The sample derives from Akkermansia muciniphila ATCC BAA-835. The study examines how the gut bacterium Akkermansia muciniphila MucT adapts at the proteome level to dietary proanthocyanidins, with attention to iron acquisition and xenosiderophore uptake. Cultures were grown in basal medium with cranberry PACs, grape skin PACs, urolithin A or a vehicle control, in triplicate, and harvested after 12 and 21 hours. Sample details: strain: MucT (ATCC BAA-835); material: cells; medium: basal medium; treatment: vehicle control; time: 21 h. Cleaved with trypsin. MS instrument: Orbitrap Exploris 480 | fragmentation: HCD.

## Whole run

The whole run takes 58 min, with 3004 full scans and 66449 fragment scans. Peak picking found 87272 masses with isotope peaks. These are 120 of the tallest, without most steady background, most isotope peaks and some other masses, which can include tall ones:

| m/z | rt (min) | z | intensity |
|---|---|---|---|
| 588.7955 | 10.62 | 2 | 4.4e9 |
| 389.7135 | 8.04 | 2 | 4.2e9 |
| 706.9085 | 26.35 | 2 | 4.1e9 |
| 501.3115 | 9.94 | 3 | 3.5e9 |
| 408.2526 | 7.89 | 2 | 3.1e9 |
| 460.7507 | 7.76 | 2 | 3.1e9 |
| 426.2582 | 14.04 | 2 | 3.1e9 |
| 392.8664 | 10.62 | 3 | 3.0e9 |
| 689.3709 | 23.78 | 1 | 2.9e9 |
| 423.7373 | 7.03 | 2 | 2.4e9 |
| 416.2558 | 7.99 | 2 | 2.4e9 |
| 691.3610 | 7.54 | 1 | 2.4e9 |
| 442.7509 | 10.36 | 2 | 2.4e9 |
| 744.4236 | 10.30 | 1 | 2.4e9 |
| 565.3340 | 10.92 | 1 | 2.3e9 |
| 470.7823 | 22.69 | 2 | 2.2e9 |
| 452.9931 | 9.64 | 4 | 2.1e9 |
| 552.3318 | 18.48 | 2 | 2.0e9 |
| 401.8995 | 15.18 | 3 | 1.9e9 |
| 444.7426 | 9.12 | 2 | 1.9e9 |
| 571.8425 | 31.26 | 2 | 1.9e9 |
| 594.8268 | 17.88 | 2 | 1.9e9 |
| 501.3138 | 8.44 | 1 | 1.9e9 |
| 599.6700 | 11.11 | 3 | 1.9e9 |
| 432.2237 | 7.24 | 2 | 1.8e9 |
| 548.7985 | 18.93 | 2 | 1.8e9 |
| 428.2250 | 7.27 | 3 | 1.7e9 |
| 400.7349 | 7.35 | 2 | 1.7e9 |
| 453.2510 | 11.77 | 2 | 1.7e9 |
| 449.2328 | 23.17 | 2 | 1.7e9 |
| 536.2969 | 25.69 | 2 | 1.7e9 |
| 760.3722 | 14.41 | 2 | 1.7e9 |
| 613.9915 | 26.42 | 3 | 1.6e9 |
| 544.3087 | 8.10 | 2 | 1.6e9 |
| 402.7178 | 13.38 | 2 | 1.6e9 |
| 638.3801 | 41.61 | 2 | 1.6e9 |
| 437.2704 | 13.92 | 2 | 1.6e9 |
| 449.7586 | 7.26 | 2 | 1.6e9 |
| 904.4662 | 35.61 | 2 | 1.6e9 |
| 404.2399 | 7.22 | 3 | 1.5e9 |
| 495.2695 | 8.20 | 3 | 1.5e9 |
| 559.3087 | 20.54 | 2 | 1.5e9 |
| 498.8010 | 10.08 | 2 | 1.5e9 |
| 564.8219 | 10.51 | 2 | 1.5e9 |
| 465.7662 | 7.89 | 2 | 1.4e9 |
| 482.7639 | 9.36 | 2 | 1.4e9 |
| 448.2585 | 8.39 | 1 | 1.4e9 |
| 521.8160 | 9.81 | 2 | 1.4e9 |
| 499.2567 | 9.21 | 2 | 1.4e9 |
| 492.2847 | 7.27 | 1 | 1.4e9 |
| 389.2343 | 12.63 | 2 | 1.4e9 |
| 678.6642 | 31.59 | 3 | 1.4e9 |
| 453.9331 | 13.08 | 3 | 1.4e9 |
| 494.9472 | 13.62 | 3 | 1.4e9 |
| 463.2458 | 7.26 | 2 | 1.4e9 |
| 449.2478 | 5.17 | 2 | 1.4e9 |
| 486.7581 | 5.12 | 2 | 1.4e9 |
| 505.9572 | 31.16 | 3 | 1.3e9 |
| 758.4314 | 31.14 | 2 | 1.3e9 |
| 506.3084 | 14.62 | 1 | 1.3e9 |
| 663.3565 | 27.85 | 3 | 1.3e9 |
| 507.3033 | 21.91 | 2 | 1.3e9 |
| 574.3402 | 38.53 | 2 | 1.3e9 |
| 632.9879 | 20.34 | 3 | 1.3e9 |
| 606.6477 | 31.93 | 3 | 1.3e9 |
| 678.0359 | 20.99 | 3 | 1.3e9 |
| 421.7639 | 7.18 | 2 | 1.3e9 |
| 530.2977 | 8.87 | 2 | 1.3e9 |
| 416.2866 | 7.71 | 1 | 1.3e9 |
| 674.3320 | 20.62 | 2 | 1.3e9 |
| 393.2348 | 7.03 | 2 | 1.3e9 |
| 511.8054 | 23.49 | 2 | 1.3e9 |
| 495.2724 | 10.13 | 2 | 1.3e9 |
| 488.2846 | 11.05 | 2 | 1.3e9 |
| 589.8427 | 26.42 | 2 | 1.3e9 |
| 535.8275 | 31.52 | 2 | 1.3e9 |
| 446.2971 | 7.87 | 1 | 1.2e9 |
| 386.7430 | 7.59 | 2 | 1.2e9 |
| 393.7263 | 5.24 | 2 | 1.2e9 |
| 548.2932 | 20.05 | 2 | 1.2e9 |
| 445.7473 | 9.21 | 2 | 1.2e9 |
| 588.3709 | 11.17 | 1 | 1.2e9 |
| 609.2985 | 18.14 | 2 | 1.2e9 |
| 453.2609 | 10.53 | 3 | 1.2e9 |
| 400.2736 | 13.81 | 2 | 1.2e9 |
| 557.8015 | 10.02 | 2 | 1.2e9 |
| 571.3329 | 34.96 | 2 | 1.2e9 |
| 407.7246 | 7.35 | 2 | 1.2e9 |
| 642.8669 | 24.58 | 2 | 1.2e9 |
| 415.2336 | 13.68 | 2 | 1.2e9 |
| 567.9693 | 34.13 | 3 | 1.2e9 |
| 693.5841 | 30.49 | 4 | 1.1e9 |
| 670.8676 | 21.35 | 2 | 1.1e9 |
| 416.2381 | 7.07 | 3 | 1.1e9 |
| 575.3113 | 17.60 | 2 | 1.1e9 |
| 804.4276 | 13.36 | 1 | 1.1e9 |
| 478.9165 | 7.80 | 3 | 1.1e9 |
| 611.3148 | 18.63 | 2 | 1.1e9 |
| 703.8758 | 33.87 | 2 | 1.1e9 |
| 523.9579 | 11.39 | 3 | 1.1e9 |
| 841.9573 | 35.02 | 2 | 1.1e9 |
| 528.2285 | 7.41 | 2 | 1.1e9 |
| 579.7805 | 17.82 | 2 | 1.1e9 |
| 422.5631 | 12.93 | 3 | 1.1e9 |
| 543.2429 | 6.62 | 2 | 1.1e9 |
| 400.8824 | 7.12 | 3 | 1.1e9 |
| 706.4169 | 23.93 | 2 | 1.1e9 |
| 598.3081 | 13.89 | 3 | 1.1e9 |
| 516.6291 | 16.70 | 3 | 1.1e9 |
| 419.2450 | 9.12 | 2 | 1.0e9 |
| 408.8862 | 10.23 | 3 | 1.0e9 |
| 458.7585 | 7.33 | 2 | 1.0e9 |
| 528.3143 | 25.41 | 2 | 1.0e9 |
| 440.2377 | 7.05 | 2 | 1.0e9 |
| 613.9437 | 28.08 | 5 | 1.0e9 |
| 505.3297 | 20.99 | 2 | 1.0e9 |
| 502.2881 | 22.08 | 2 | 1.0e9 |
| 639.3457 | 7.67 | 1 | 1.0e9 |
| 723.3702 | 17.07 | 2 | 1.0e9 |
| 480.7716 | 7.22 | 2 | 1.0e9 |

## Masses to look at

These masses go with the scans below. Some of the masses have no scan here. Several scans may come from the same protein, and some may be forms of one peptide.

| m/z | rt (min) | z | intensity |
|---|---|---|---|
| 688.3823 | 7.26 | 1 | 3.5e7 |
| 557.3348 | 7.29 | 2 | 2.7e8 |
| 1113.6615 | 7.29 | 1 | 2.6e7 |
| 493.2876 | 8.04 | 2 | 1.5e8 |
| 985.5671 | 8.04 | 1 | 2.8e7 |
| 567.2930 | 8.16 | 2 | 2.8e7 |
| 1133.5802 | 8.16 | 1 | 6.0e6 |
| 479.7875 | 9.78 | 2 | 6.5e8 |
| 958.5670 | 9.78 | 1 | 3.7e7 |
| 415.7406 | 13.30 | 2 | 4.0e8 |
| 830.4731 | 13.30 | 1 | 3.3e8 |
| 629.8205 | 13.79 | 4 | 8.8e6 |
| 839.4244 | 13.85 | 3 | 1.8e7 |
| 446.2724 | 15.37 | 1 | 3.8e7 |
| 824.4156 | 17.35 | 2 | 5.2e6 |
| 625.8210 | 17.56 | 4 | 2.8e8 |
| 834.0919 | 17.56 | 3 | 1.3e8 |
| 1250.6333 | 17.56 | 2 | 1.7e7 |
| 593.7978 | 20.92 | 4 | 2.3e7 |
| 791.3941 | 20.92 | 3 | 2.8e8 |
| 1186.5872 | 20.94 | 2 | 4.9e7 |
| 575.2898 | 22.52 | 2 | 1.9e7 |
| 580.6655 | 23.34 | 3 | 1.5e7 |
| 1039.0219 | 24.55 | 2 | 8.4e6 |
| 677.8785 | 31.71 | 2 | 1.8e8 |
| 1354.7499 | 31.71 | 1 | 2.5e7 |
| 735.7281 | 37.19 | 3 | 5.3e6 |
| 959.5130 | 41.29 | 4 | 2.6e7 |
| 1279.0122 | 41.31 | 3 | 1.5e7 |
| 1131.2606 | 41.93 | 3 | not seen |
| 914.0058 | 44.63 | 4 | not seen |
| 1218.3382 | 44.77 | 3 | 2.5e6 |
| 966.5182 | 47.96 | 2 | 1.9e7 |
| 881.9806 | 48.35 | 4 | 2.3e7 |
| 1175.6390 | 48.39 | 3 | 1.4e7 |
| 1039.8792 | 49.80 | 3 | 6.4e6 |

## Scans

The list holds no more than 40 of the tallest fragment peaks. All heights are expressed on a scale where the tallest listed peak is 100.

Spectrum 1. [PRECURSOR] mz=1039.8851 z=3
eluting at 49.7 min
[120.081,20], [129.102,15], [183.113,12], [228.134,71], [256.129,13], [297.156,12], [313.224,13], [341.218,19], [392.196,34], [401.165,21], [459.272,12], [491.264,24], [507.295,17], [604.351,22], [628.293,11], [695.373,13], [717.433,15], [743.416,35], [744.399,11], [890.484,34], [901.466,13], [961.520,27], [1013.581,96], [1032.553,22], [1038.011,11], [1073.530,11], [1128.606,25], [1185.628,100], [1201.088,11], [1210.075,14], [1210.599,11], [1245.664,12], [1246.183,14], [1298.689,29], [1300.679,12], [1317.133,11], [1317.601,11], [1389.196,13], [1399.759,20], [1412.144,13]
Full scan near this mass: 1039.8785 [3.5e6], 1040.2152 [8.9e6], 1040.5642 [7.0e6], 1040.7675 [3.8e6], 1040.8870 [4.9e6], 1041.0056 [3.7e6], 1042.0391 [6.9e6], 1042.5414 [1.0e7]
Assignment: GAVIGDDPVFSKNIASFTIGDPAQLLVNMK (probable)
Annotated peaks: 392.196 [y3] | 491.264 [y4] | 604.351 [y5] | 717.433 [y6] | 1013.581 [y9] | 507.295 [y9^2] | 1128.606 [y10] | 1185.628 [y11] | 1399.759 [y13] | 1245.664 [y23^2] | 228.134 [b3] | 341.218 [b4] | 628.293 [b7] | 129.102 [y1-H2O] | 901.466 [b18-H2O^2] | 313.224 [a4] | 297.156 [int(PAQ)] | 401.165 [int(IGDD)] | 120.081 [imm. F]
Probably co-isolated: ATTMPLVFQSRDWTHGVYVGATMGSEMTAAAFGNIGQVR [z=4] - 743.416 [y7] | 890.484 [y8] | 961.520 [y9] | 1032.553 [y10]

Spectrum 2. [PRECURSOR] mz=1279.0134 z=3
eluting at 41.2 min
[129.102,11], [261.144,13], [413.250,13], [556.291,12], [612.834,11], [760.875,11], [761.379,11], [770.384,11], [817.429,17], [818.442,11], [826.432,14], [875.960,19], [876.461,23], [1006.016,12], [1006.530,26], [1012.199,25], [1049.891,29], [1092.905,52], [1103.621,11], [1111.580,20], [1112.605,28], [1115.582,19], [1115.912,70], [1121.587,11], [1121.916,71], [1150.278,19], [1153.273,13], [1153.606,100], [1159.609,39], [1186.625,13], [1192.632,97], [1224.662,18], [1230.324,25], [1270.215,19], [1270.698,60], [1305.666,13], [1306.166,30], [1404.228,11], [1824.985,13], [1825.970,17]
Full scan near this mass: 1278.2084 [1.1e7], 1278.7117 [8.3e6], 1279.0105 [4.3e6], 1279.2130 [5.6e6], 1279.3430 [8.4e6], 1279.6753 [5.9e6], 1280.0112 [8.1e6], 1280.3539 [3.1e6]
Assignment: GVNGLKEQDAVIITGTIDPHSTPEHPVLNIESIVIE (uncertain)
Annotated peaks: 261.144 [y2] | 1006.016 [y18^2] | 1306.166 [y24^2] | 826.432 [b8] | 1111.580 [b11] | 556.291 [b11^2] | 1224.662 [b12] | 612.834 [b12^2] | 1824.985 [b18] | 1305.666 [b25^2] | 1115.582 [b22-NH3^2] | 129.102 [a2]

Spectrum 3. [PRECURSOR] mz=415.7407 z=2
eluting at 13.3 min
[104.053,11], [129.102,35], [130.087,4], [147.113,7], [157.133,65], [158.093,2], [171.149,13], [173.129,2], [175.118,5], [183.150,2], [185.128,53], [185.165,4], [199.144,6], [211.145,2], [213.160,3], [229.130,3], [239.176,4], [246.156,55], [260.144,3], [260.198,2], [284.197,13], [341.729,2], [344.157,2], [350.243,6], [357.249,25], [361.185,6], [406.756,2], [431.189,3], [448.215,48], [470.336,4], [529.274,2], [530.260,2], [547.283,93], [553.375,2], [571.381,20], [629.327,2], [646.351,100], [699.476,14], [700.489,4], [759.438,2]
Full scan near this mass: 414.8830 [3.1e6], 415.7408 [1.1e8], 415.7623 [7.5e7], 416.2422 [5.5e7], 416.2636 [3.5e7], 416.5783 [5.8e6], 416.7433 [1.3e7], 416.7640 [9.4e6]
Assignment: ALVVSDAR (secure)
Annotated peaks: 175.118 [y1] | 246.156 [y2] | 361.185 [y3] | 448.215 [y4] | 547.283 [y5] | 646.351 [y6] | 759.438 [y7] | 185.128 [b2] | 284.197 [b3] | 158.093 [y1-NH3] | 229.130 [y2-NH3] | 344.157 [y3-NH3] | 431.189 [y4-NH3] | 529.274 [y5-H2O] | 530.260 [y5-NH3] | 629.327 [y6-NH3] | 157.133 [a2] | 171.149 [int(VV-CO)] | 185.165 [int(LV-CO)] | 199.144 [int(VV)] | 213.160 [int(LV)]
Probably co-isolated: MKTLPLK [z=2] - 147.113 [y1] | 260.144 [b2] | 260.198 [y2] | 357.249 [y3] | 470.336 [y4] | 571.381 [y5] | 699.476 [y6]

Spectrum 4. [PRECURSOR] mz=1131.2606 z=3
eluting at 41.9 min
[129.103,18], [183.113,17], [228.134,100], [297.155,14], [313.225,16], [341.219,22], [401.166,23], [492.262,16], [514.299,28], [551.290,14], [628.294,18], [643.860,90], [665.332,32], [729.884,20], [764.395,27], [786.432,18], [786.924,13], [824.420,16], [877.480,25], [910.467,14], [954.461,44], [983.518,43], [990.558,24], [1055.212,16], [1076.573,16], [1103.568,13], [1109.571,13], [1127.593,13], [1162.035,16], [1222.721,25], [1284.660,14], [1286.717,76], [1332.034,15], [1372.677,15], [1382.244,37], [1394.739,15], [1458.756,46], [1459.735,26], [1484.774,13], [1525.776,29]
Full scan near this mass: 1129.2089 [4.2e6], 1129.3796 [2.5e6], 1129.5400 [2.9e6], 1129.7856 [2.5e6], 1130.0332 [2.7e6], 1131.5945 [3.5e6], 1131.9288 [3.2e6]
Assignment: GAVIGDDPVFSKNIASFTIGDPAQLLVNM[Oxidation]KEK selected as M+1 (probable)
Annotated peaks: 551.290 [y4] | 665.332 [y5] | 764.395 [y6] | 877.480 [y7] | 990.558 [y8] | 1286.717 [y11] | 643.860 [y11^2] | 1458.756 [y13] | 729.884 [y13^2] | 786.432 [y14^2] | 1382.244 [y25^2] | 1525.776 [y28^2] | 1055.212 [y29^3] | 228.134 [b3] | 341.219 [b4] | 628.294 [b7] | 824.420 [b9] | 1484.774 [b15] | 910.467 [b18^2] | 129.103 [y1-H2O] | 1222.721 [y11-CH4SO] | 313.225 [a4] | 297.155 [int(PAQ)] | 401.166 [int(IGDD)]

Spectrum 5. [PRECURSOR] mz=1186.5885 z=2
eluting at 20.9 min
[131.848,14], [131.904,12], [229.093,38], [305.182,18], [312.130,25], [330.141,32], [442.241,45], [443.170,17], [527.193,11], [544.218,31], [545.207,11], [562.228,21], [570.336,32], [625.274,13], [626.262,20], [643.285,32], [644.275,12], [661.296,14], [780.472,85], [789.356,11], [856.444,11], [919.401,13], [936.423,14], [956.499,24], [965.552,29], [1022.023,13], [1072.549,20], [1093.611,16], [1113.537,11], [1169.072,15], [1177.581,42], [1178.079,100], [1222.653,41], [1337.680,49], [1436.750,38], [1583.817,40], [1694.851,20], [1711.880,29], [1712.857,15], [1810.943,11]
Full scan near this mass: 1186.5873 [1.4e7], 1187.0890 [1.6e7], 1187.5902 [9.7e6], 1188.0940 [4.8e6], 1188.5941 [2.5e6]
Assignment: NNTMTVQFVDEQGQPIKHSAK (secure)
Annotated peaks: 305.182 [y3] | 442.241 [y4] | 570.336 [y5] | 780.472 [y7] | 965.552 [y9] | 1093.611 [y10] | 1222.653 [y11] | 1337.680 [y12] | 1436.750 [y13] | 1583.817 [y14] | 1711.880 [y15] | 856.444 [y15^2] | 1810.943 [y16] | 956.499 [y17^2] | 1022.023 [y18^2] | 1072.549 [y19^2] | 229.093 [b2] | 330.141 [b3] | 562.228 [b5] | 661.296 [b6] | 789.356 [b7] | 936.423 [b8] | 1113.537 [b20^2] | 1694.851 [y15-NH3] | 312.130 [b3-H2O] | 443.170 [b4-H2O] | 544.218 [b5-H2O] | 545.207 [b5-NH3] | 643.285 [b6-H2O] | 644.275 [b6-NH3] | 919.401 [b8-NH3] | 1177.581 [prec-H2O^2] | 1178.079 [prec-NH3^2]

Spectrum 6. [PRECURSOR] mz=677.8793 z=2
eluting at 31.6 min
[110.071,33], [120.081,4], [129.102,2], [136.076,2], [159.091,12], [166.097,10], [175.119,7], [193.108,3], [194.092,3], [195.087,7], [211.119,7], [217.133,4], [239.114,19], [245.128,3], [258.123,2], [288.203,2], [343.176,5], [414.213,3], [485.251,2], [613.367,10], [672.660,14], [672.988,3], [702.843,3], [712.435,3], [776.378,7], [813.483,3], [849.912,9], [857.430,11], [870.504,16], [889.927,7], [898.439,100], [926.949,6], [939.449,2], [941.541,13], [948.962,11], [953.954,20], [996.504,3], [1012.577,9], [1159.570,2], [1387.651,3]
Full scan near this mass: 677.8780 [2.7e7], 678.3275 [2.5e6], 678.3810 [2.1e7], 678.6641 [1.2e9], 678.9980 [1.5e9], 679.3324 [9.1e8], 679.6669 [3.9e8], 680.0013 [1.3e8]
Assignment: GVWAAGTVPVEIR (secure)
Annotated peaks: 175.119 [y1] | 288.203 [y2] | 613.367 [y5] | 712.435 [y6] | 813.483 [y7] | 870.504 [y8] | 941.541 [y9] | 1012.577 [y10] | 343.176 [b3] | 414.213 [b4] | 485.251 [b5] | 129.102 [a2] | 159.091 [imm. W]

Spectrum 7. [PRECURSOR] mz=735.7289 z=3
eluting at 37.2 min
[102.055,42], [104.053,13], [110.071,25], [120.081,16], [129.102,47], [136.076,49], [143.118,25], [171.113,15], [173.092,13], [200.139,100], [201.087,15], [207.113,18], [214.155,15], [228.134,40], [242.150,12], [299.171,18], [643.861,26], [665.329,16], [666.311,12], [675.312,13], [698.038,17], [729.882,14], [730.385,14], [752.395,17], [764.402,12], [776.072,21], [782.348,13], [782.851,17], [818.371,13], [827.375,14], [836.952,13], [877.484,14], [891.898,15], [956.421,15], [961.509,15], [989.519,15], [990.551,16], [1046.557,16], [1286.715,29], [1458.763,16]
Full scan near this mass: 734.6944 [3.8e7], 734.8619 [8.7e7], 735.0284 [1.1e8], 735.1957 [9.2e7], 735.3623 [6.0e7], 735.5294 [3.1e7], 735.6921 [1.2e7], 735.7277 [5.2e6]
Assignment: NIASFTIGDPAQLLVNM[Oxidation]KEK (probable)
Annotated peaks: 665.329 [y5] | 764.402 [y6] | 877.484 [y7] | 1286.715 [y11] | 643.861 [y11^2] | 1458.763 [y13] | 729.882 [y13^2] | 836.952 [y15^2] | 989.519 [y18^2] | 228.134 [b2] | 299.171 [b3] | 129.102 [y1-H2O] | 200.139 [a2] | 143.118 [int(IG-CO)] | 171.113 [int(IG)] | 214.155 [int(QL-CO)] | 242.150 [int(QL)] | 102.055 [imm. E] | 104.053 [imm. M] | 120.081 [imm. F] | 730.385 [y13^2 M+1]

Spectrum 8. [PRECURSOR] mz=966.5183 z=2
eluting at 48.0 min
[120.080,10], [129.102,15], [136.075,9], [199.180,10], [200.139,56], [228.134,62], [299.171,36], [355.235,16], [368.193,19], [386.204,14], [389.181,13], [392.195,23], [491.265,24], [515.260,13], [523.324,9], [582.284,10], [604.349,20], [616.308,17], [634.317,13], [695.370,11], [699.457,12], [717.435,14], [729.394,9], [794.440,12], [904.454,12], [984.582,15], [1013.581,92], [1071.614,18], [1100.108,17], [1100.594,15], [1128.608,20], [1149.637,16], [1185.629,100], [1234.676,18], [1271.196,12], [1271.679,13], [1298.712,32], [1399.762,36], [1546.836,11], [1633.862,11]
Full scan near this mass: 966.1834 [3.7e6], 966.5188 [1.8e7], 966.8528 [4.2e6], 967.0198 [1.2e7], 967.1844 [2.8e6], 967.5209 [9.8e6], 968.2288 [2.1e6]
Relative to scan 1, the neutral mass is about 1185.61 Da lighter. The peaks in common include that scan's y3, y4, y5, y6, y9, y10, y11 and y13.
Assignment: NIASFTIGDPAQLLVNMK (secure)
Annotated peaks: 392.195 [y3] | 491.265 [y4] | 604.349 [y5] | 717.435 [y6] | 1013.581 [y9] | 1128.608 [y10] | 1185.629 [y11] | 1298.712 [y12] | 1399.762 [y13] | 1546.836 [y14] | 1633.862 [y15] | 228.134 [b2] | 299.171 [b3] | 386.204 [b4] | 634.317 [b6] | 129.102 [y1-H2O] | 368.193 [b4-H2O] | 515.260 [b5-H2O] | 616.308 [b6-H2O] | 729.394 [b7-H2O] | 200.139 [a2] | 523.324 [int(PAQLL)] | 120.080 [imm. F]
Probably co-isolated: IIQIQADQHTDIDAVYSGDIAAIVGLR [z=3] - 355.235 [b3] | 984.582 [y10] | 1071.614 [y11] | 1234.676 [y12]

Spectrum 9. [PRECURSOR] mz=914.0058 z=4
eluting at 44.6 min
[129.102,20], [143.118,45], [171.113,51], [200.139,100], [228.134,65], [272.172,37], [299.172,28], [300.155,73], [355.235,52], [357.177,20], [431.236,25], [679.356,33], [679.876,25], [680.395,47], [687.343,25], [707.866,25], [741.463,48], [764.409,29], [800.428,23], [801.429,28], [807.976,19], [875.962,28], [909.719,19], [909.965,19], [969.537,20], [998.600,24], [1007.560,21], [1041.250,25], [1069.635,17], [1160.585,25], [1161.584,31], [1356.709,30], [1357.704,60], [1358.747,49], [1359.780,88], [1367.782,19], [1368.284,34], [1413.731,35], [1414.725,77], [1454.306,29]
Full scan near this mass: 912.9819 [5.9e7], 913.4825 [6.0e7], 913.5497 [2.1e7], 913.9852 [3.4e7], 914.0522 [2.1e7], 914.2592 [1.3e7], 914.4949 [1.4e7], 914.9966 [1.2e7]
Relative to scan 7, the neutral mass is about 1447.83 Da heavier. The peaks in common include scan 7's b2 and b3. Moved by the same mass, divided by the ion's charge: scan 7's y11^2 to 1367.782 (y25^2 here).
Assignment: NIASFTIGDPAQLLVNMKEKGVWAAGTVPVEIRK (uncertain)
Annotated peaks: 741.463 [y6] | 998.600 [y9] | 1069.635 [y10] | 1367.782 [y25^2] | 969.537 [y27^3] | 228.134 [b2] | 299.172 [b3] | 1356.709 [b26^2] | 129.102 [y1-H2O] | 200.139 [a2] | 355.235 [int(QLL)] | 1368.284 [y25^2 M+1]

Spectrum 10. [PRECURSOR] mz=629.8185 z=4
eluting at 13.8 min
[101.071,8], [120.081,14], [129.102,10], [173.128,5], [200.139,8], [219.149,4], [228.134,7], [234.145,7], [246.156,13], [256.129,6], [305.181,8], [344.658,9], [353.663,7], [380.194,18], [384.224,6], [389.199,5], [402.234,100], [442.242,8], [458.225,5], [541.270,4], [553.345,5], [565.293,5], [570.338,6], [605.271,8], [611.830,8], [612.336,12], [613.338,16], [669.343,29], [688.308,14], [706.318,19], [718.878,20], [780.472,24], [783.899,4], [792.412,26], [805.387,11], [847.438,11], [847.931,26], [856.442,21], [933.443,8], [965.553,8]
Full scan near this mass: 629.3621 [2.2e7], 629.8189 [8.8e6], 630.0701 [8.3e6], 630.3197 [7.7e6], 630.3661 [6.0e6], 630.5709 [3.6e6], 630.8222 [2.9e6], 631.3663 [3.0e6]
Relative to scan 5, this peptide measures about 144.08 Da heavier. Shared peaks include scan 5's y3, y4, y5, y7, y9 and y15^2. Moved by the same mass: scan 5's b5 to 706.318 (b6 here), b6 to 805.387 (b7 here), b7 to 933.443 (b8 here).
Assignment: KNNTM[Oxidation]TVQFVDEQGQPIKHSAK (secure)
Annotated peaks: 305.181 [y3] | 442.242 [y4] | 570.338 [y5] | 780.472 [y7] | 965.553 [y9] | 611.830 [y11^2] | 669.343 [y12^2] | 718.878 [y13^2] | 792.412 [y14^2] | 856.442 [y15^2] | 605.271 [b5] | 706.318 [b6] | 353.663 [b6^2] | 805.387 [b7] | 933.443 [b8] | 129.102 [y1-H2O] | 200.139 [y2-H2O] | 783.899 [y14-NH3^2] | 847.438 [y15-H2O^2] | 847.931 [y15-NH3^2] | 541.270 [b5-CH4SO] | 688.308 [b6-H2O] | 344.658 [b6-H2O^2] | 458.225 [b8-H2O^2] | 228.134 [int(VQ)] | 101.071 [imm. Q] | 120.081 [imm. F]

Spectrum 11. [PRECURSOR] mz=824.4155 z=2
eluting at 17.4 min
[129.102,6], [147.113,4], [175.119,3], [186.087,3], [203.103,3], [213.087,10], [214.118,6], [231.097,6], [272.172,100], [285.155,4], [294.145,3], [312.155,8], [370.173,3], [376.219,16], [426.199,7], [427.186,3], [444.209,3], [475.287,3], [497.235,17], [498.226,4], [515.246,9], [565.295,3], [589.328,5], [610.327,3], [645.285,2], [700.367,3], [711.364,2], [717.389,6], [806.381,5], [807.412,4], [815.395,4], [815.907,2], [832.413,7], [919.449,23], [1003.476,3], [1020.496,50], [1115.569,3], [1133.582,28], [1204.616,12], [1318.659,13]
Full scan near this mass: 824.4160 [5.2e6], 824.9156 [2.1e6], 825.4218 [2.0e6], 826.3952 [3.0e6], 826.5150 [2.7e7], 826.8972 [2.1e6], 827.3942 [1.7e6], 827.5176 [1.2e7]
Assignment: ETVNALTSDQNVTQK (secure)
Annotated peaks: 147.113 [y1] | 376.219 [y3] | 475.287 [y4] | 589.328 [y5] | 717.389 [y6] | 832.413 [y7] | 919.449 [y8] | 1020.496 [y9] | 1133.582 [y10] | 1204.616 [y11] | 1318.659 [y12] | 231.097 [b2] | 444.209 [b4] | 515.246 [b5] | 129.102 [y1-H2O] | 700.367 [y6-NH3] | 1003.476 [y9-NH3] | 1115.569 [y10-H2O] | 213.087 [b2-H2O] | 312.155 [b3-H2O] | 426.199 [b4-H2O] | 427.186 [b4-NH3] | 497.235 [b5-H2O] | 711.364 [b7-H2O] | 203.103 [a2] | 815.907 [prec-NH3^2] | 186.087 [int(NA)] | 214.118 [int(VN)] | 285.155 [int(VNA)]

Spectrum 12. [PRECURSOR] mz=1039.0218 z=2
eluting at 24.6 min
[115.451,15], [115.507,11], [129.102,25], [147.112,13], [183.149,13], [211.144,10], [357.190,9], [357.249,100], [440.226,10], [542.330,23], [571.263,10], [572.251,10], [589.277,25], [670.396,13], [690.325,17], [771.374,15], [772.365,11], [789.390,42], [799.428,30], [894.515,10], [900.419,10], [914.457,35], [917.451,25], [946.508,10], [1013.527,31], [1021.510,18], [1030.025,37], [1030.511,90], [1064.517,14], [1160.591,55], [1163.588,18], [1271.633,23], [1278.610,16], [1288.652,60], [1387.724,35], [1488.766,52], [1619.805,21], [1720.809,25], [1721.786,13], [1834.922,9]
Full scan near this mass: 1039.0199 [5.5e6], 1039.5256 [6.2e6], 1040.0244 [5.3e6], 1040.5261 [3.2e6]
Assignment: KNNTMTVQFVDEQGQPIK (secure)
Annotated peaks: 147.112 [y1] | 357.249 [y3] | 542.330 [y5] | 670.396 [y6] | 799.428 [y7] | 914.457 [y8] | 1013.527 [y9] | 1160.591 [y10] | 1288.652 [y11] | 1387.724 [y12] | 1488.766 [y13] | 1619.805 [y14] | 1834.922 [y16] | 357.190 [b3] | 589.277 [b5] | 690.325 [b6] | 789.390 [b7] | 917.451 [b8] | 1064.517 [b9] | 1163.588 [b10] | 1278.610 [b11] | 1720.809 [b15] | 129.102 [y1-H2O] | 1271.633 [y11-NH3] | 440.226 [b4-H2O] | 571.263 [b5-H2O] | 572.251 [b5-NH3] | 771.374 [b7-H2O] | 772.365 [b7-NH3] | 900.419 [b8-NH3] | 1030.025 [prec-H2O^2] | 1030.511 [prec-NH3^2] | 183.149 [int(PI-CO)] | 211.144 [int(PI)]

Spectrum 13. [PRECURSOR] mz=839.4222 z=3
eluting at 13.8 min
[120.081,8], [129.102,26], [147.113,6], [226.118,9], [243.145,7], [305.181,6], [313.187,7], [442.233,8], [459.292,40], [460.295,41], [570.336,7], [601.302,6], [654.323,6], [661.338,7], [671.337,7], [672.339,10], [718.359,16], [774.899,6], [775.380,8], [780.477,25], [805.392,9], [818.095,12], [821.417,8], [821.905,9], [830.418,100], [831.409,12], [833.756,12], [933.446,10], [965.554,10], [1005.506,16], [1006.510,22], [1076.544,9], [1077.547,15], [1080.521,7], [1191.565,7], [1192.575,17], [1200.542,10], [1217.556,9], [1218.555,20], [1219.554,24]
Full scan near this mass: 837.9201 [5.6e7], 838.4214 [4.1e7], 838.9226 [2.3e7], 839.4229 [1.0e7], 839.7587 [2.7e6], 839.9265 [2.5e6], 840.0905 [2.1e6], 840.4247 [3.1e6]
The same neutral mass as scan 10, at another charge and at about the same time. Shared peaks include that scan's b7, b8, y3, y5, y7 and y9.
Assignment: KNNTM[Oxidation]TVQFVDEQGQPIKHSAK (probable)
Annotated peaks: 147.113 [y1] | 305.181 [y3] | 570.336 [y5] | 780.477 [y7] | 965.554 [y9] | 243.145 [b2] | 805.392 [b7] | 933.446 [b8] | 1080.521 [b9] | 129.102 [y1-H2O] | 226.118 [b2-NH3] | 818.095 [prec-CH4SO^3] | 833.756 [prec-NH3^3] | 120.081 [imm. F]

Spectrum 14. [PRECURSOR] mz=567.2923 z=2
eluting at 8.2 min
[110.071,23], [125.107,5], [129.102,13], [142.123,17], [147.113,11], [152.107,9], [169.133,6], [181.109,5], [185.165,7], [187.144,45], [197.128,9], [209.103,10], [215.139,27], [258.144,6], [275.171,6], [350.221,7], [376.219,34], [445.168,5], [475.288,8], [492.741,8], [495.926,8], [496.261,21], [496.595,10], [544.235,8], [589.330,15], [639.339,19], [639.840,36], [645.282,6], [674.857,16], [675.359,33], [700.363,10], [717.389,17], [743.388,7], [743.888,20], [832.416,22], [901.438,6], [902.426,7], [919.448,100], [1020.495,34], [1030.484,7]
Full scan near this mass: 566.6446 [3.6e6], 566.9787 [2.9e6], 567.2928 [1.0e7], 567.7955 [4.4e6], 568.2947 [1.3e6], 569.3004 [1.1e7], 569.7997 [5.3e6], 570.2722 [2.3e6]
Against scan 11, this peptide measures about 514.25 Da lighter. Shared peaks include scan 11's y1, y3, y4, y5, y6, y7, y8 and y9.
Assignment: LTSDQNVTQK (secure)
Annotated peaks: 147.113 [y1] | 275.171 [y2] | 376.219 [y3] | 475.288 [y4] | 589.330 [y5] | 717.389 [y6] | 832.416 [y7] | 919.448 [y8] | 1020.495 [y9] | 215.139 [b2] | 129.102 [y1-H2O] | 258.144 [y2-NH3] | 700.363 [y6-NH3] | 901.438 [y8-H2O] | 902.426 [y8-NH3] | 197.128 [b2-H2O] | 187.144 [a2] | 445.168 [int(SDQN)]

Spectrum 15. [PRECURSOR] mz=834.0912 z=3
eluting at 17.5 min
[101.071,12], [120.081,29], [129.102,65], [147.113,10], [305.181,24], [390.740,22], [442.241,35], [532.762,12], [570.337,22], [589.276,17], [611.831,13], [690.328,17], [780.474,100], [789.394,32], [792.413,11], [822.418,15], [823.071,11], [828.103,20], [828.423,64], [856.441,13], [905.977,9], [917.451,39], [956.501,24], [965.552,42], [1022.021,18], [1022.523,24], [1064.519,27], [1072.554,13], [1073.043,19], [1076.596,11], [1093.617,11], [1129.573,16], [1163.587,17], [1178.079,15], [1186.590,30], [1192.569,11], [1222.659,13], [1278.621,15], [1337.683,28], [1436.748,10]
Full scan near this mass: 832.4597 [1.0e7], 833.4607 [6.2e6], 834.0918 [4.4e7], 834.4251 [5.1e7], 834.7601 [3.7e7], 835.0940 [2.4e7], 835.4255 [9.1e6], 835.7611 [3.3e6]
Compared with scan 13, this peptide measures about 15.99 Da lighter. The peaks in common include that scan's y1, y3, y5, y7 and y9. Shifted by that mass: that scan's b7 to 789.394, b8 to 917.451, b9 to 1064.519.
Assignment: KNNTMTVQFVDEQGQPIKHSAK (secure)
Annotated peaks: 147.113 [y1] | 305.181 [y3] | 442.241 [y4] | 570.337 [y5] | 780.474 [y7] | 390.740 [y7^2] | 965.552 [y9] | 1093.617 [y10] | 1222.659 [y11] | 611.831 [y11^2] | 1337.683 [y12] | 1436.748 [y13] | 792.413 [y14^2] | 856.441 [y15^2] | 905.977 [y16^2] | 956.501 [y17^2] | 1022.021 [y18^2] | 1072.554 [y19^2] | 1129.573 [y20^2] | 1186.590 [y21^2] | 589.276 [b5] | 690.328 [b6] | 789.394 [b7] | 917.451 [b8] | 1064.519 [b9] | 532.762 [b9^2] | 1163.587 [b10] | 1278.621 [b11] | 129.102 [y1-H2O] | 1178.079 [y21-NH3^2] | 828.423 [prec-NH3^3] | 101.071 [imm. Q] | 120.081 [imm. F] | 1022.523 [y18^2 M+1]

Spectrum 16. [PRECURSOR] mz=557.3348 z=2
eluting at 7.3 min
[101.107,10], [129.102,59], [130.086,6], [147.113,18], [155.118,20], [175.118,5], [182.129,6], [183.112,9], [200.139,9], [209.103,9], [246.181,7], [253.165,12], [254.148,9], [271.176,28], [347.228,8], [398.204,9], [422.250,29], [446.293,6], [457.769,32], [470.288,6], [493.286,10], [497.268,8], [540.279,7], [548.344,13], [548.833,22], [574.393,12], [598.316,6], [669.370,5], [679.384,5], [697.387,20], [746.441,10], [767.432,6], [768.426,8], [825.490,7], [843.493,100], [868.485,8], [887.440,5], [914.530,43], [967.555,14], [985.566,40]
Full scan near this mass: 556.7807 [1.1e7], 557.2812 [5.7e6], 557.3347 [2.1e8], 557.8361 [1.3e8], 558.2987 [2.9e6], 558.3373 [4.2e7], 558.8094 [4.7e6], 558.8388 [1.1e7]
Assignment: KAAPGDKVTVK (secure)
Annotated peaks: 147.113 [y1] | 246.181 [y2] | 347.228 [y3] | 446.293 [y4] | 574.393 [y5] | 746.441 [y7] | 843.493 [y8] | 422.250 [y8^2] | 914.530 [y9] | 457.769 [y9^2] | 985.566 [y10] | 493.286 [y10^2] | 200.139 [b2] | 271.176 [b3] | 540.279 [b6] | 868.485 [b9] | 967.555 [b10] | 129.102 [y1-H2O] | 130.086 [y1-NH3] | 182.129 [b2-H2O] | 183.112 [b2-NH3] | 253.165 [b3-H2O] | 254.148 [b3-NH3] | 101.107 [a1] | 398.204 [int(PGDK)] | 497.268 [int(PGDKV)] | 598.316 [int(PGDKVT)]

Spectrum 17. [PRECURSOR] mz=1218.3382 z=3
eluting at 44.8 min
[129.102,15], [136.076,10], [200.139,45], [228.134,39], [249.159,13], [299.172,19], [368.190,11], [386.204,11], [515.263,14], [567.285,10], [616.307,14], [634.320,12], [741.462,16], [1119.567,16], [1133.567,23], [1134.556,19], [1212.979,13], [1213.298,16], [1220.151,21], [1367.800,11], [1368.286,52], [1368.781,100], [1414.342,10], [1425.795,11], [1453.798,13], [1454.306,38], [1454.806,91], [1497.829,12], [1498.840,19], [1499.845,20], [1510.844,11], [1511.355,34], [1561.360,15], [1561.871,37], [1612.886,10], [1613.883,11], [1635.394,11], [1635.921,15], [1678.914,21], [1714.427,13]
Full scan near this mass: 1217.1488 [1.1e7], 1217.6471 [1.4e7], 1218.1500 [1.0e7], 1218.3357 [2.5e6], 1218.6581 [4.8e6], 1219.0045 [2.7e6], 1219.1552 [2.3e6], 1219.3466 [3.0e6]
Compared with scan 8, this peptide measures about 1720.97 Da heavier. The peaks in common include that scan's b2, b3, b4 and b6.
Assignment: NIASFTIGDPAQLLVNMKEKGVWAAGTVPVEIRK (uncertain)
Annotated peaks: 741.462 [y6] | 1453.798 [y27^2] | 228.134 [b2] | 299.172 [b3] | 386.204 [b4] | 634.320 [b6] | 129.102 [y1-H2O] | 368.190 [b4-H2O] | 515.263 [b5-H2O] | 616.307 [b6-H2O] | 200.139 [a2] | 1454.306 [y27^2 M+1] | 1454.806 [y27^2 M+2]

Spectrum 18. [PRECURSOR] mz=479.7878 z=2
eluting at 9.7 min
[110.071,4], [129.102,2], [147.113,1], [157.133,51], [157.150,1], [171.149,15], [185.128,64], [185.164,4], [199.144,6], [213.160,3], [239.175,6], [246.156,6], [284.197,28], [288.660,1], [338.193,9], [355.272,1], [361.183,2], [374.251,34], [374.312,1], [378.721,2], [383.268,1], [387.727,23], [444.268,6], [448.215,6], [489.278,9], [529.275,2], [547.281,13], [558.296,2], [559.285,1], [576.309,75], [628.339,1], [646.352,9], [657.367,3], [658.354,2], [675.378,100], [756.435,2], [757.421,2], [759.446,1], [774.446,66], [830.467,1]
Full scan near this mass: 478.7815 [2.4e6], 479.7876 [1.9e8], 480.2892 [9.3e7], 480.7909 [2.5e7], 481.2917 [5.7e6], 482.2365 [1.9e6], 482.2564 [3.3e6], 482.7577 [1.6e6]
Against scan 3, the neutral mass is about 128.09 Da heavier. The peaks in common include scan 3's b2 and b3. Shifted by that mass: scan 3's y2 to 374.251 (y3 here), y3 to 489.278 (y4 here), y4 to 576.309 (y5 here), y5 to 675.378 (y6 here), y6 to 774.446 (y7 here).
Assignment: ALVVSDARK (secure)
Annotated peaks: 147.113 [y1] | 374.251 [y3] | 489.278 [y4] | 576.309 [y5] | 288.660 [y5^2] | 675.378 [y6] | 338.193 [y6^2] | 774.446 [y7] | 387.727 [y7^2] | 444.268 [y8^2] | 185.128 [b2] | 284.197 [b3] | 383.268 [b4] | 129.102 [y1-H2O] | 558.296 [y5-H2O] | 559.285 [y5-NH3] | 657.367 [y6-H2O] | 658.354 [y6-NH3] | 756.435 [y7-H2O] | 757.421 [y7-NH3] | 378.721 [y7-H2O^2] | 157.133 [a2] | 355.272 [a4] | 171.149 [int(VV-CO)] | 185.164 [int(LV-CO)] | 199.144 [int(VV)] | 213.160 [int(LV)]

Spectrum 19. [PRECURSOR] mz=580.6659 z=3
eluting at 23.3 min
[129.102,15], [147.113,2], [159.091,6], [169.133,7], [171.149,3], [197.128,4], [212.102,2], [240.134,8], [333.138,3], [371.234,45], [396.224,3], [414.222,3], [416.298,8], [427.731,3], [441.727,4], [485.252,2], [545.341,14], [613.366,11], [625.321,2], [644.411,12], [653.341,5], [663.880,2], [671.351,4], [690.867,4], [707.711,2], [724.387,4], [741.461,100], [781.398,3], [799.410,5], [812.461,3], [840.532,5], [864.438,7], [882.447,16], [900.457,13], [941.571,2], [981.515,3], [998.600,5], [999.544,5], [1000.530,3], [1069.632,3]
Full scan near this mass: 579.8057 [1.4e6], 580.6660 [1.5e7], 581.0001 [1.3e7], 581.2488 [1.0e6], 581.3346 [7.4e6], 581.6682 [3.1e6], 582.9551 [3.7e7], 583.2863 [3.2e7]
Assignment: EKGVWAAGTVPVEIRK (secure)
Annotated peaks: 147.113 [y1] | 416.298 [y3] | 545.341 [y4] | 644.411 [y5] | 741.461 [y6] | 371.234 [y6^2] | 840.532 [y7] | 941.571 [y8] | 998.600 [y9] | 1069.632 [y10] | 663.880 [y12^2] | 671.351 [b6] | 799.410 [b8] | 900.457 [b9] | 129.102 [y1-H2O] | 240.134 [b2-H2O] | 396.224 [b4-H2O] | 653.341 [b6-H2O] | 781.398 [b8-H2O] | 882.447 [b9-H2O] | 441.727 [b9-H2O^2] | 981.515 [b10-H2O] | 169.133 [int(VP-CO)] | 197.128 [int(VP)] | 159.091 [imm. W]

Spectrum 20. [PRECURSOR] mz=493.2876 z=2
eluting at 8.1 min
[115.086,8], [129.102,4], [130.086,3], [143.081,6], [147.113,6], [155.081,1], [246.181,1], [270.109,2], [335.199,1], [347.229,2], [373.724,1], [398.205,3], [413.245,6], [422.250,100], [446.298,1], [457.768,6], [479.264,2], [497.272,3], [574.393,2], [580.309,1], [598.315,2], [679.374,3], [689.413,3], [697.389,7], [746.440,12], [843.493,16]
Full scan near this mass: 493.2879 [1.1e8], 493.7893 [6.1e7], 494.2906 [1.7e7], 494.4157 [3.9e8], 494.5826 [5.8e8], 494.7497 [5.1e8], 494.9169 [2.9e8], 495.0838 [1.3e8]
Compared with scan 16, the neutral mass is about 128.09 Da lighter. Shared peaks include that scan's y2, y3, y4, y5, y7, y8, y8^2 and y9^2. Moved by the same mass: scan 16's b3 to 143.081 (b2 here).
Assignment: AAPGDKVTVK (secure)
Annotated peaks: 147.113 [y1] | 246.181 [y2] | 347.229 [y3] | 446.298 [y4] | 574.393 [y5] | 689.413 [y6] | 746.440 [y7] | 373.724 [y7^2] | 843.493 [y8] | 422.250 [y8^2] | 457.768 [y9^2] | 143.081 [b2] | 129.102 [y1-H2O] | 130.086 [y1-NH3] | 413.245 [y8-H2O^2] | 115.086 [a2] | 155.081 [int(PG)] | 270.109 [int(PGD)] | 398.205 [int(PGDK)] | 497.272 [int(PGDKV)] | 598.315 [int(PGDKVT)]

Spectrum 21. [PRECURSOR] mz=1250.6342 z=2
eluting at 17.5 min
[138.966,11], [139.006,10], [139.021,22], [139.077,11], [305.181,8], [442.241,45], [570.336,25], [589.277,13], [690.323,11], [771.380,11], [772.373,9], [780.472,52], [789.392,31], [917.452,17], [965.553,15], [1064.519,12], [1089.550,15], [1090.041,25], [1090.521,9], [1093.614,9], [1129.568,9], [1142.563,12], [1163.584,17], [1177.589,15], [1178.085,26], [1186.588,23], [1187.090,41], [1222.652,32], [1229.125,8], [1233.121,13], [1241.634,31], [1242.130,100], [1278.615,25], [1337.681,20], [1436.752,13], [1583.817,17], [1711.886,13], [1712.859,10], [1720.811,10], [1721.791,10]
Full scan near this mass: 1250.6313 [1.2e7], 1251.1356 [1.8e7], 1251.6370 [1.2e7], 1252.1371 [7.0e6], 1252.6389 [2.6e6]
The same neutral mass as scan 15, in a different charge state and at about the same time. The peaks in common include that scan's y7, y9, y10, y11, y12, y13, y20^2 and y21^2.
Assignment: KNNTMTVQFVDEQGQPIKHSAK (secure)
Annotated peaks: 305.181 [y3] | 442.241 [y4] | 570.336 [y5] | 780.472 [y7] | 965.553 [y9] | 1093.614 [y10] | 1222.652 [y11] | 1337.681 [y12] | 1436.752 [y13] | 1583.817 [y14] | 1711.886 [y15] | 1129.568 [y20^2] | 1186.588 [y21^2] | 589.277 [b5] | 690.323 [b6] | 789.392 [b7] | 917.452 [b8] | 1064.519 [b9] | 1163.584 [b10] | 1278.615 [b11] | 1720.811 [b15] | 1177.589 [b21^2] | 771.380 [b7-H2O] | 772.373 [b7-NH3] | 1089.550 [b19-H2O^2] | 1090.041 [b19-NH3^2] | 1241.634 [prec-H2O^2] | 1242.130 [prec-NH3^2] | 1178.085 [b21^2 M+1] | 1187.090 [y21^2 M+1]

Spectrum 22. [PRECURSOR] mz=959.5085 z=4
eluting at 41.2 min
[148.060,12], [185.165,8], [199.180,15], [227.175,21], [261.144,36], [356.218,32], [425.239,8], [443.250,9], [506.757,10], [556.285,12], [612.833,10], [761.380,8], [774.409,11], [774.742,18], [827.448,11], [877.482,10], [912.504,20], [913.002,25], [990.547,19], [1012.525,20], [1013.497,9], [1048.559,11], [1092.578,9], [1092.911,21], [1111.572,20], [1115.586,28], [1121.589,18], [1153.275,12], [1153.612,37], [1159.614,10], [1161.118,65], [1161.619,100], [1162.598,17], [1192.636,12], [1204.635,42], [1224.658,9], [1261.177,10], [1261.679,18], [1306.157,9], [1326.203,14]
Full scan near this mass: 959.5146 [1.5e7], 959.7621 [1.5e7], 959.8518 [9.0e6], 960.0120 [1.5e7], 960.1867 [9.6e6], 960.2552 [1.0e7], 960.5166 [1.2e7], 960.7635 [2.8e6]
Assignment: GVNGLKEQDAVIITGTIDPHSTPEHPVLNIESIVIE (uncertain)
Annotated peaks: 148.060 [y1] | 261.144 [y2] | 506.757 [b10^2] | 1111.572 [b11] | 556.285 [b11^2] | 1224.658 [b12] | 612.833 [b12^2] | 913.002 [b18^2] | 1092.578 [b31^3] | 1121.589 [b32^3] | 1161.619 [y21-H2O^2] | 1115.586 [b22-NH3^2] | 443.250 [int(IESI)] | 1092.911 [b31^3 M+1]

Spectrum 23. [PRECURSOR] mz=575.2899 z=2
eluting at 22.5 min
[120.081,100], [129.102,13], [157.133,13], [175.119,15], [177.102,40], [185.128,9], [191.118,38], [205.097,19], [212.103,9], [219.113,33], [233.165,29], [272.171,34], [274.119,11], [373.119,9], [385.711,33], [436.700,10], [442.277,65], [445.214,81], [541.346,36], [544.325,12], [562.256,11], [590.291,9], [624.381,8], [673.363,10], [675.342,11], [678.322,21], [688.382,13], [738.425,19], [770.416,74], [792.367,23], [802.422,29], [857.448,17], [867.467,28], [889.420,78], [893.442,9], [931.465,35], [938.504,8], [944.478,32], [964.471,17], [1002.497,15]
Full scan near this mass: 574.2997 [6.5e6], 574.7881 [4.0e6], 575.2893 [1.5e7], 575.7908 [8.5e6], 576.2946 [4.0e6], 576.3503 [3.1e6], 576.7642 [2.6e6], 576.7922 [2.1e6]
Assignment: FAENM[Oxidation]VGLPR (secure)
Annotated peaks: 175.119 [y1] | 272.171 [y2] | 442.277 [y4] | 541.346 [y5] | 688.382 [y6] | 802.422 [y7] | 931.465 [y8] | 1002.497 [y9] | 219.113 [b2] | 624.381 [y6-CH4SO] | 738.425 [y7-CH4SO] | 867.467 [y8-CH4SO] | 938.504 [y9-CH4SO] | 191.118 [a2] | 120.081 [imm. F]

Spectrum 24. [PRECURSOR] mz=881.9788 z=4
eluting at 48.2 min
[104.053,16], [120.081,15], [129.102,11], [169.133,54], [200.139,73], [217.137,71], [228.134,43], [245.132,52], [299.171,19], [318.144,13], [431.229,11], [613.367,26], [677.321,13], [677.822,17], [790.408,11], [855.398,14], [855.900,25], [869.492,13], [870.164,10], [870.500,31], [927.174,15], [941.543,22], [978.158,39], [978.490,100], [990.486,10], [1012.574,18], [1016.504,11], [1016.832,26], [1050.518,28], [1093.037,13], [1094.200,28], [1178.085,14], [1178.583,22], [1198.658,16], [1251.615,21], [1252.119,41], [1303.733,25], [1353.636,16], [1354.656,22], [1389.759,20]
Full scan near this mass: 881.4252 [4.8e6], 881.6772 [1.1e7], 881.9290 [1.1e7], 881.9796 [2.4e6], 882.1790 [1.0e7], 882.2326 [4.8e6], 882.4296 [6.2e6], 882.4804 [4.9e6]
Compared with scan 6, this peptide measures about 2170.14 Da heavier. The peaks in common include scan 6's y5, y8, y9 and y10.
Assignment: NIASFTIGDPAQLLVNMKEKGVWAAGTVPVEIR (probable)
Annotated peaks: 613.367 [y5] | 870.500 [y8] | 941.543 [y9] | 1012.574 [y10] | 1198.658 [y11] | 1303.733 [y24^2] | 869.492 [y24^3] | 1389.759 [y26^2] | 228.134 [b2] | 299.171 [b3] | 1016.504 [b10] | 200.139 [a2] | 104.053 [imm. M] | 120.081 [imm. F]

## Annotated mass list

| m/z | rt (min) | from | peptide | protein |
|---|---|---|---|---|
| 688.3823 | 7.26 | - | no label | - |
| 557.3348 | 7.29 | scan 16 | KAAPGDKVTVK | Uncharacterized protein (B2ULK3) |
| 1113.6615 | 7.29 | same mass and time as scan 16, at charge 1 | KAAPGDKVTVK | Uncharacterized protein (B2ULK3) |
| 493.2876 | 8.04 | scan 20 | AAPGDKVTVK | Uncharacterized protein (B2ULK3) |
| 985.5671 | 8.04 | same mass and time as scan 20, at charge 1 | AAPGDKVTVK | Uncharacterized protein (B2ULK3) |
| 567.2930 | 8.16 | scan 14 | LTSDQNVTQK | Uncharacterized protein (B2ULK3) |
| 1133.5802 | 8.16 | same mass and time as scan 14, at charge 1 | LTSDQNVTQK | Uncharacterized protein (B2ULK3) |
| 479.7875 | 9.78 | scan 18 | ALVVSDARK | Uncharacterized protein (B2ULK3) |
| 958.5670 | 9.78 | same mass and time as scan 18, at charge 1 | ALVVSDARK | Uncharacterized protein (B2ULK3) |
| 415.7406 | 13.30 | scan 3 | ALVVSDAR | Uncharacterized protein (B2ULK3) |
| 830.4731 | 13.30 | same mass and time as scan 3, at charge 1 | ALVVSDAR | Uncharacterized protein (B2ULK3) |
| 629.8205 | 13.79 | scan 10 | KNNTM[Oxidation]TVQFVDEQGQPIKHSAK | Uncharacterized protein (B2ULK3) |
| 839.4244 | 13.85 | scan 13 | KNNTM[Oxidation]TVQFVDEQGQPIKHSAK | Uncharacterized protein (B2ULK3) |
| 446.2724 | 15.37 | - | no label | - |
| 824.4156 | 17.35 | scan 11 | ETVNALTSDQNVTQK | Uncharacterized protein (B2ULK3) |
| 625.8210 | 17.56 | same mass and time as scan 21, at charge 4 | KNNTMTVQFVDEQGQPIKHSAK | Uncharacterized protein (B2ULK3) |
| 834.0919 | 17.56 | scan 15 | KNNTMTVQFVDEQGQPIKHSAK | Uncharacterized protein (B2ULK3) |
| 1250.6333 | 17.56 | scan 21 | KNNTMTVQFVDEQGQPIKHSAK | Uncharacterized protein (B2ULK3) |
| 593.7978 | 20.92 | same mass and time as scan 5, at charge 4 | NNTMTVQFVDEQGQPIKHSAK | Uncharacterized protein (B2ULK3) |
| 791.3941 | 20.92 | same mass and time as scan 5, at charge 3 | NNTMTVQFVDEQGQPIKHSAK | Uncharacterized protein (B2ULK3) |
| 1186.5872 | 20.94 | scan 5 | NNTMTVQFVDEQGQPIKHSAK | Uncharacterized protein (B2ULK3) |
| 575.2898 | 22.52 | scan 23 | FAENM[Oxidation]VGLPR | Uncharacterized protein (B2ULK3) |
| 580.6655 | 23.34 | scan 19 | EKGVWAAGTVPVEIRK | Uncharacterized protein (B2ULK3) |
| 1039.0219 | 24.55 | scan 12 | KNNTMTVQFVDEQGQPIK | Uncharacterized protein (B2ULK3) |
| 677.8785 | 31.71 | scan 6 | GVWAAGTVPVEIR | Uncharacterized protein (B2ULK3) |
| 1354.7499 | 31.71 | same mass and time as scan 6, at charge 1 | GVWAAGTVPVEIR | Uncharacterized protein (B2ULK3) |
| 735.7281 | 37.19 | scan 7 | NIASFTIGDPAQLLVNM[Oxidation]KEK | Uncharacterized protein (B2ULK3) |
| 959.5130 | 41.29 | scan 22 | GVNGLKEQDAVIITGTIDPHSTPEHPVLNIESIVIE (uncertain) | Uncharacterized protein (B2ULK3), if the peptide is right |
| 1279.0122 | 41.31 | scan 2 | GVNGLKEQDAVIITGTIDPHSTPEHPVLNIESIVIE (uncertain) | Uncharacterized protein (B2ULK3), if the peptide is right |
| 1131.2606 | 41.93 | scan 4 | GAVIGDDPVFSKNIASFTIGDPAQLLVNM[Oxidation]KEK selected as M+1 | Uncharacterized protein (B2ULK3) |
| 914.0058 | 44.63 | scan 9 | NIASFTIGDPAQLLVNMKEKGVWAAGTVPVEIRK (uncertain) | Uncharacterized protein (B2ULK3), if the peptide is right |
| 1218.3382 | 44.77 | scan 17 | NIASFTIGDPAQLLVNMKEKGVWAAGTVPVEIRK (uncertain) | Uncharacterized protein (B2ULK3), if the peptide is right |
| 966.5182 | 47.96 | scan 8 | NIASFTIGDPAQLLVNMK | Uncharacterized protein (B2ULK3) |
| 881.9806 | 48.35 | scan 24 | NIASFTIGDPAQLLVNMKEKGVWAAGTVPVEIR | Uncharacterized protein (B2ULK3) |
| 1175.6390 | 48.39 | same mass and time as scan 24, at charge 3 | NIASFTIGDPAQLLVNMKEKGVWAAGTVPVEIR | Uncharacterized protein (B2ULK3) |
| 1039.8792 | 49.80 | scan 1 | GAVIGDDPVFSKNIASFTIGDPAQLLVNMK | Uncharacterized protein (B2ULK3) |

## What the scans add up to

- Scans 1, 3, 4, 5, 6, 7, 8, 10, 11, 12, 13, 14, 15, 16, 18, 19, 20, 21, 23 and 24: 17 peptides of Uncharacterized protein (Amuc_1569, B2ULK3). These scans cover residues 23-37 and 42-137 of its 173 residues. Scans 2, 9, 17 and 22 may belong here too.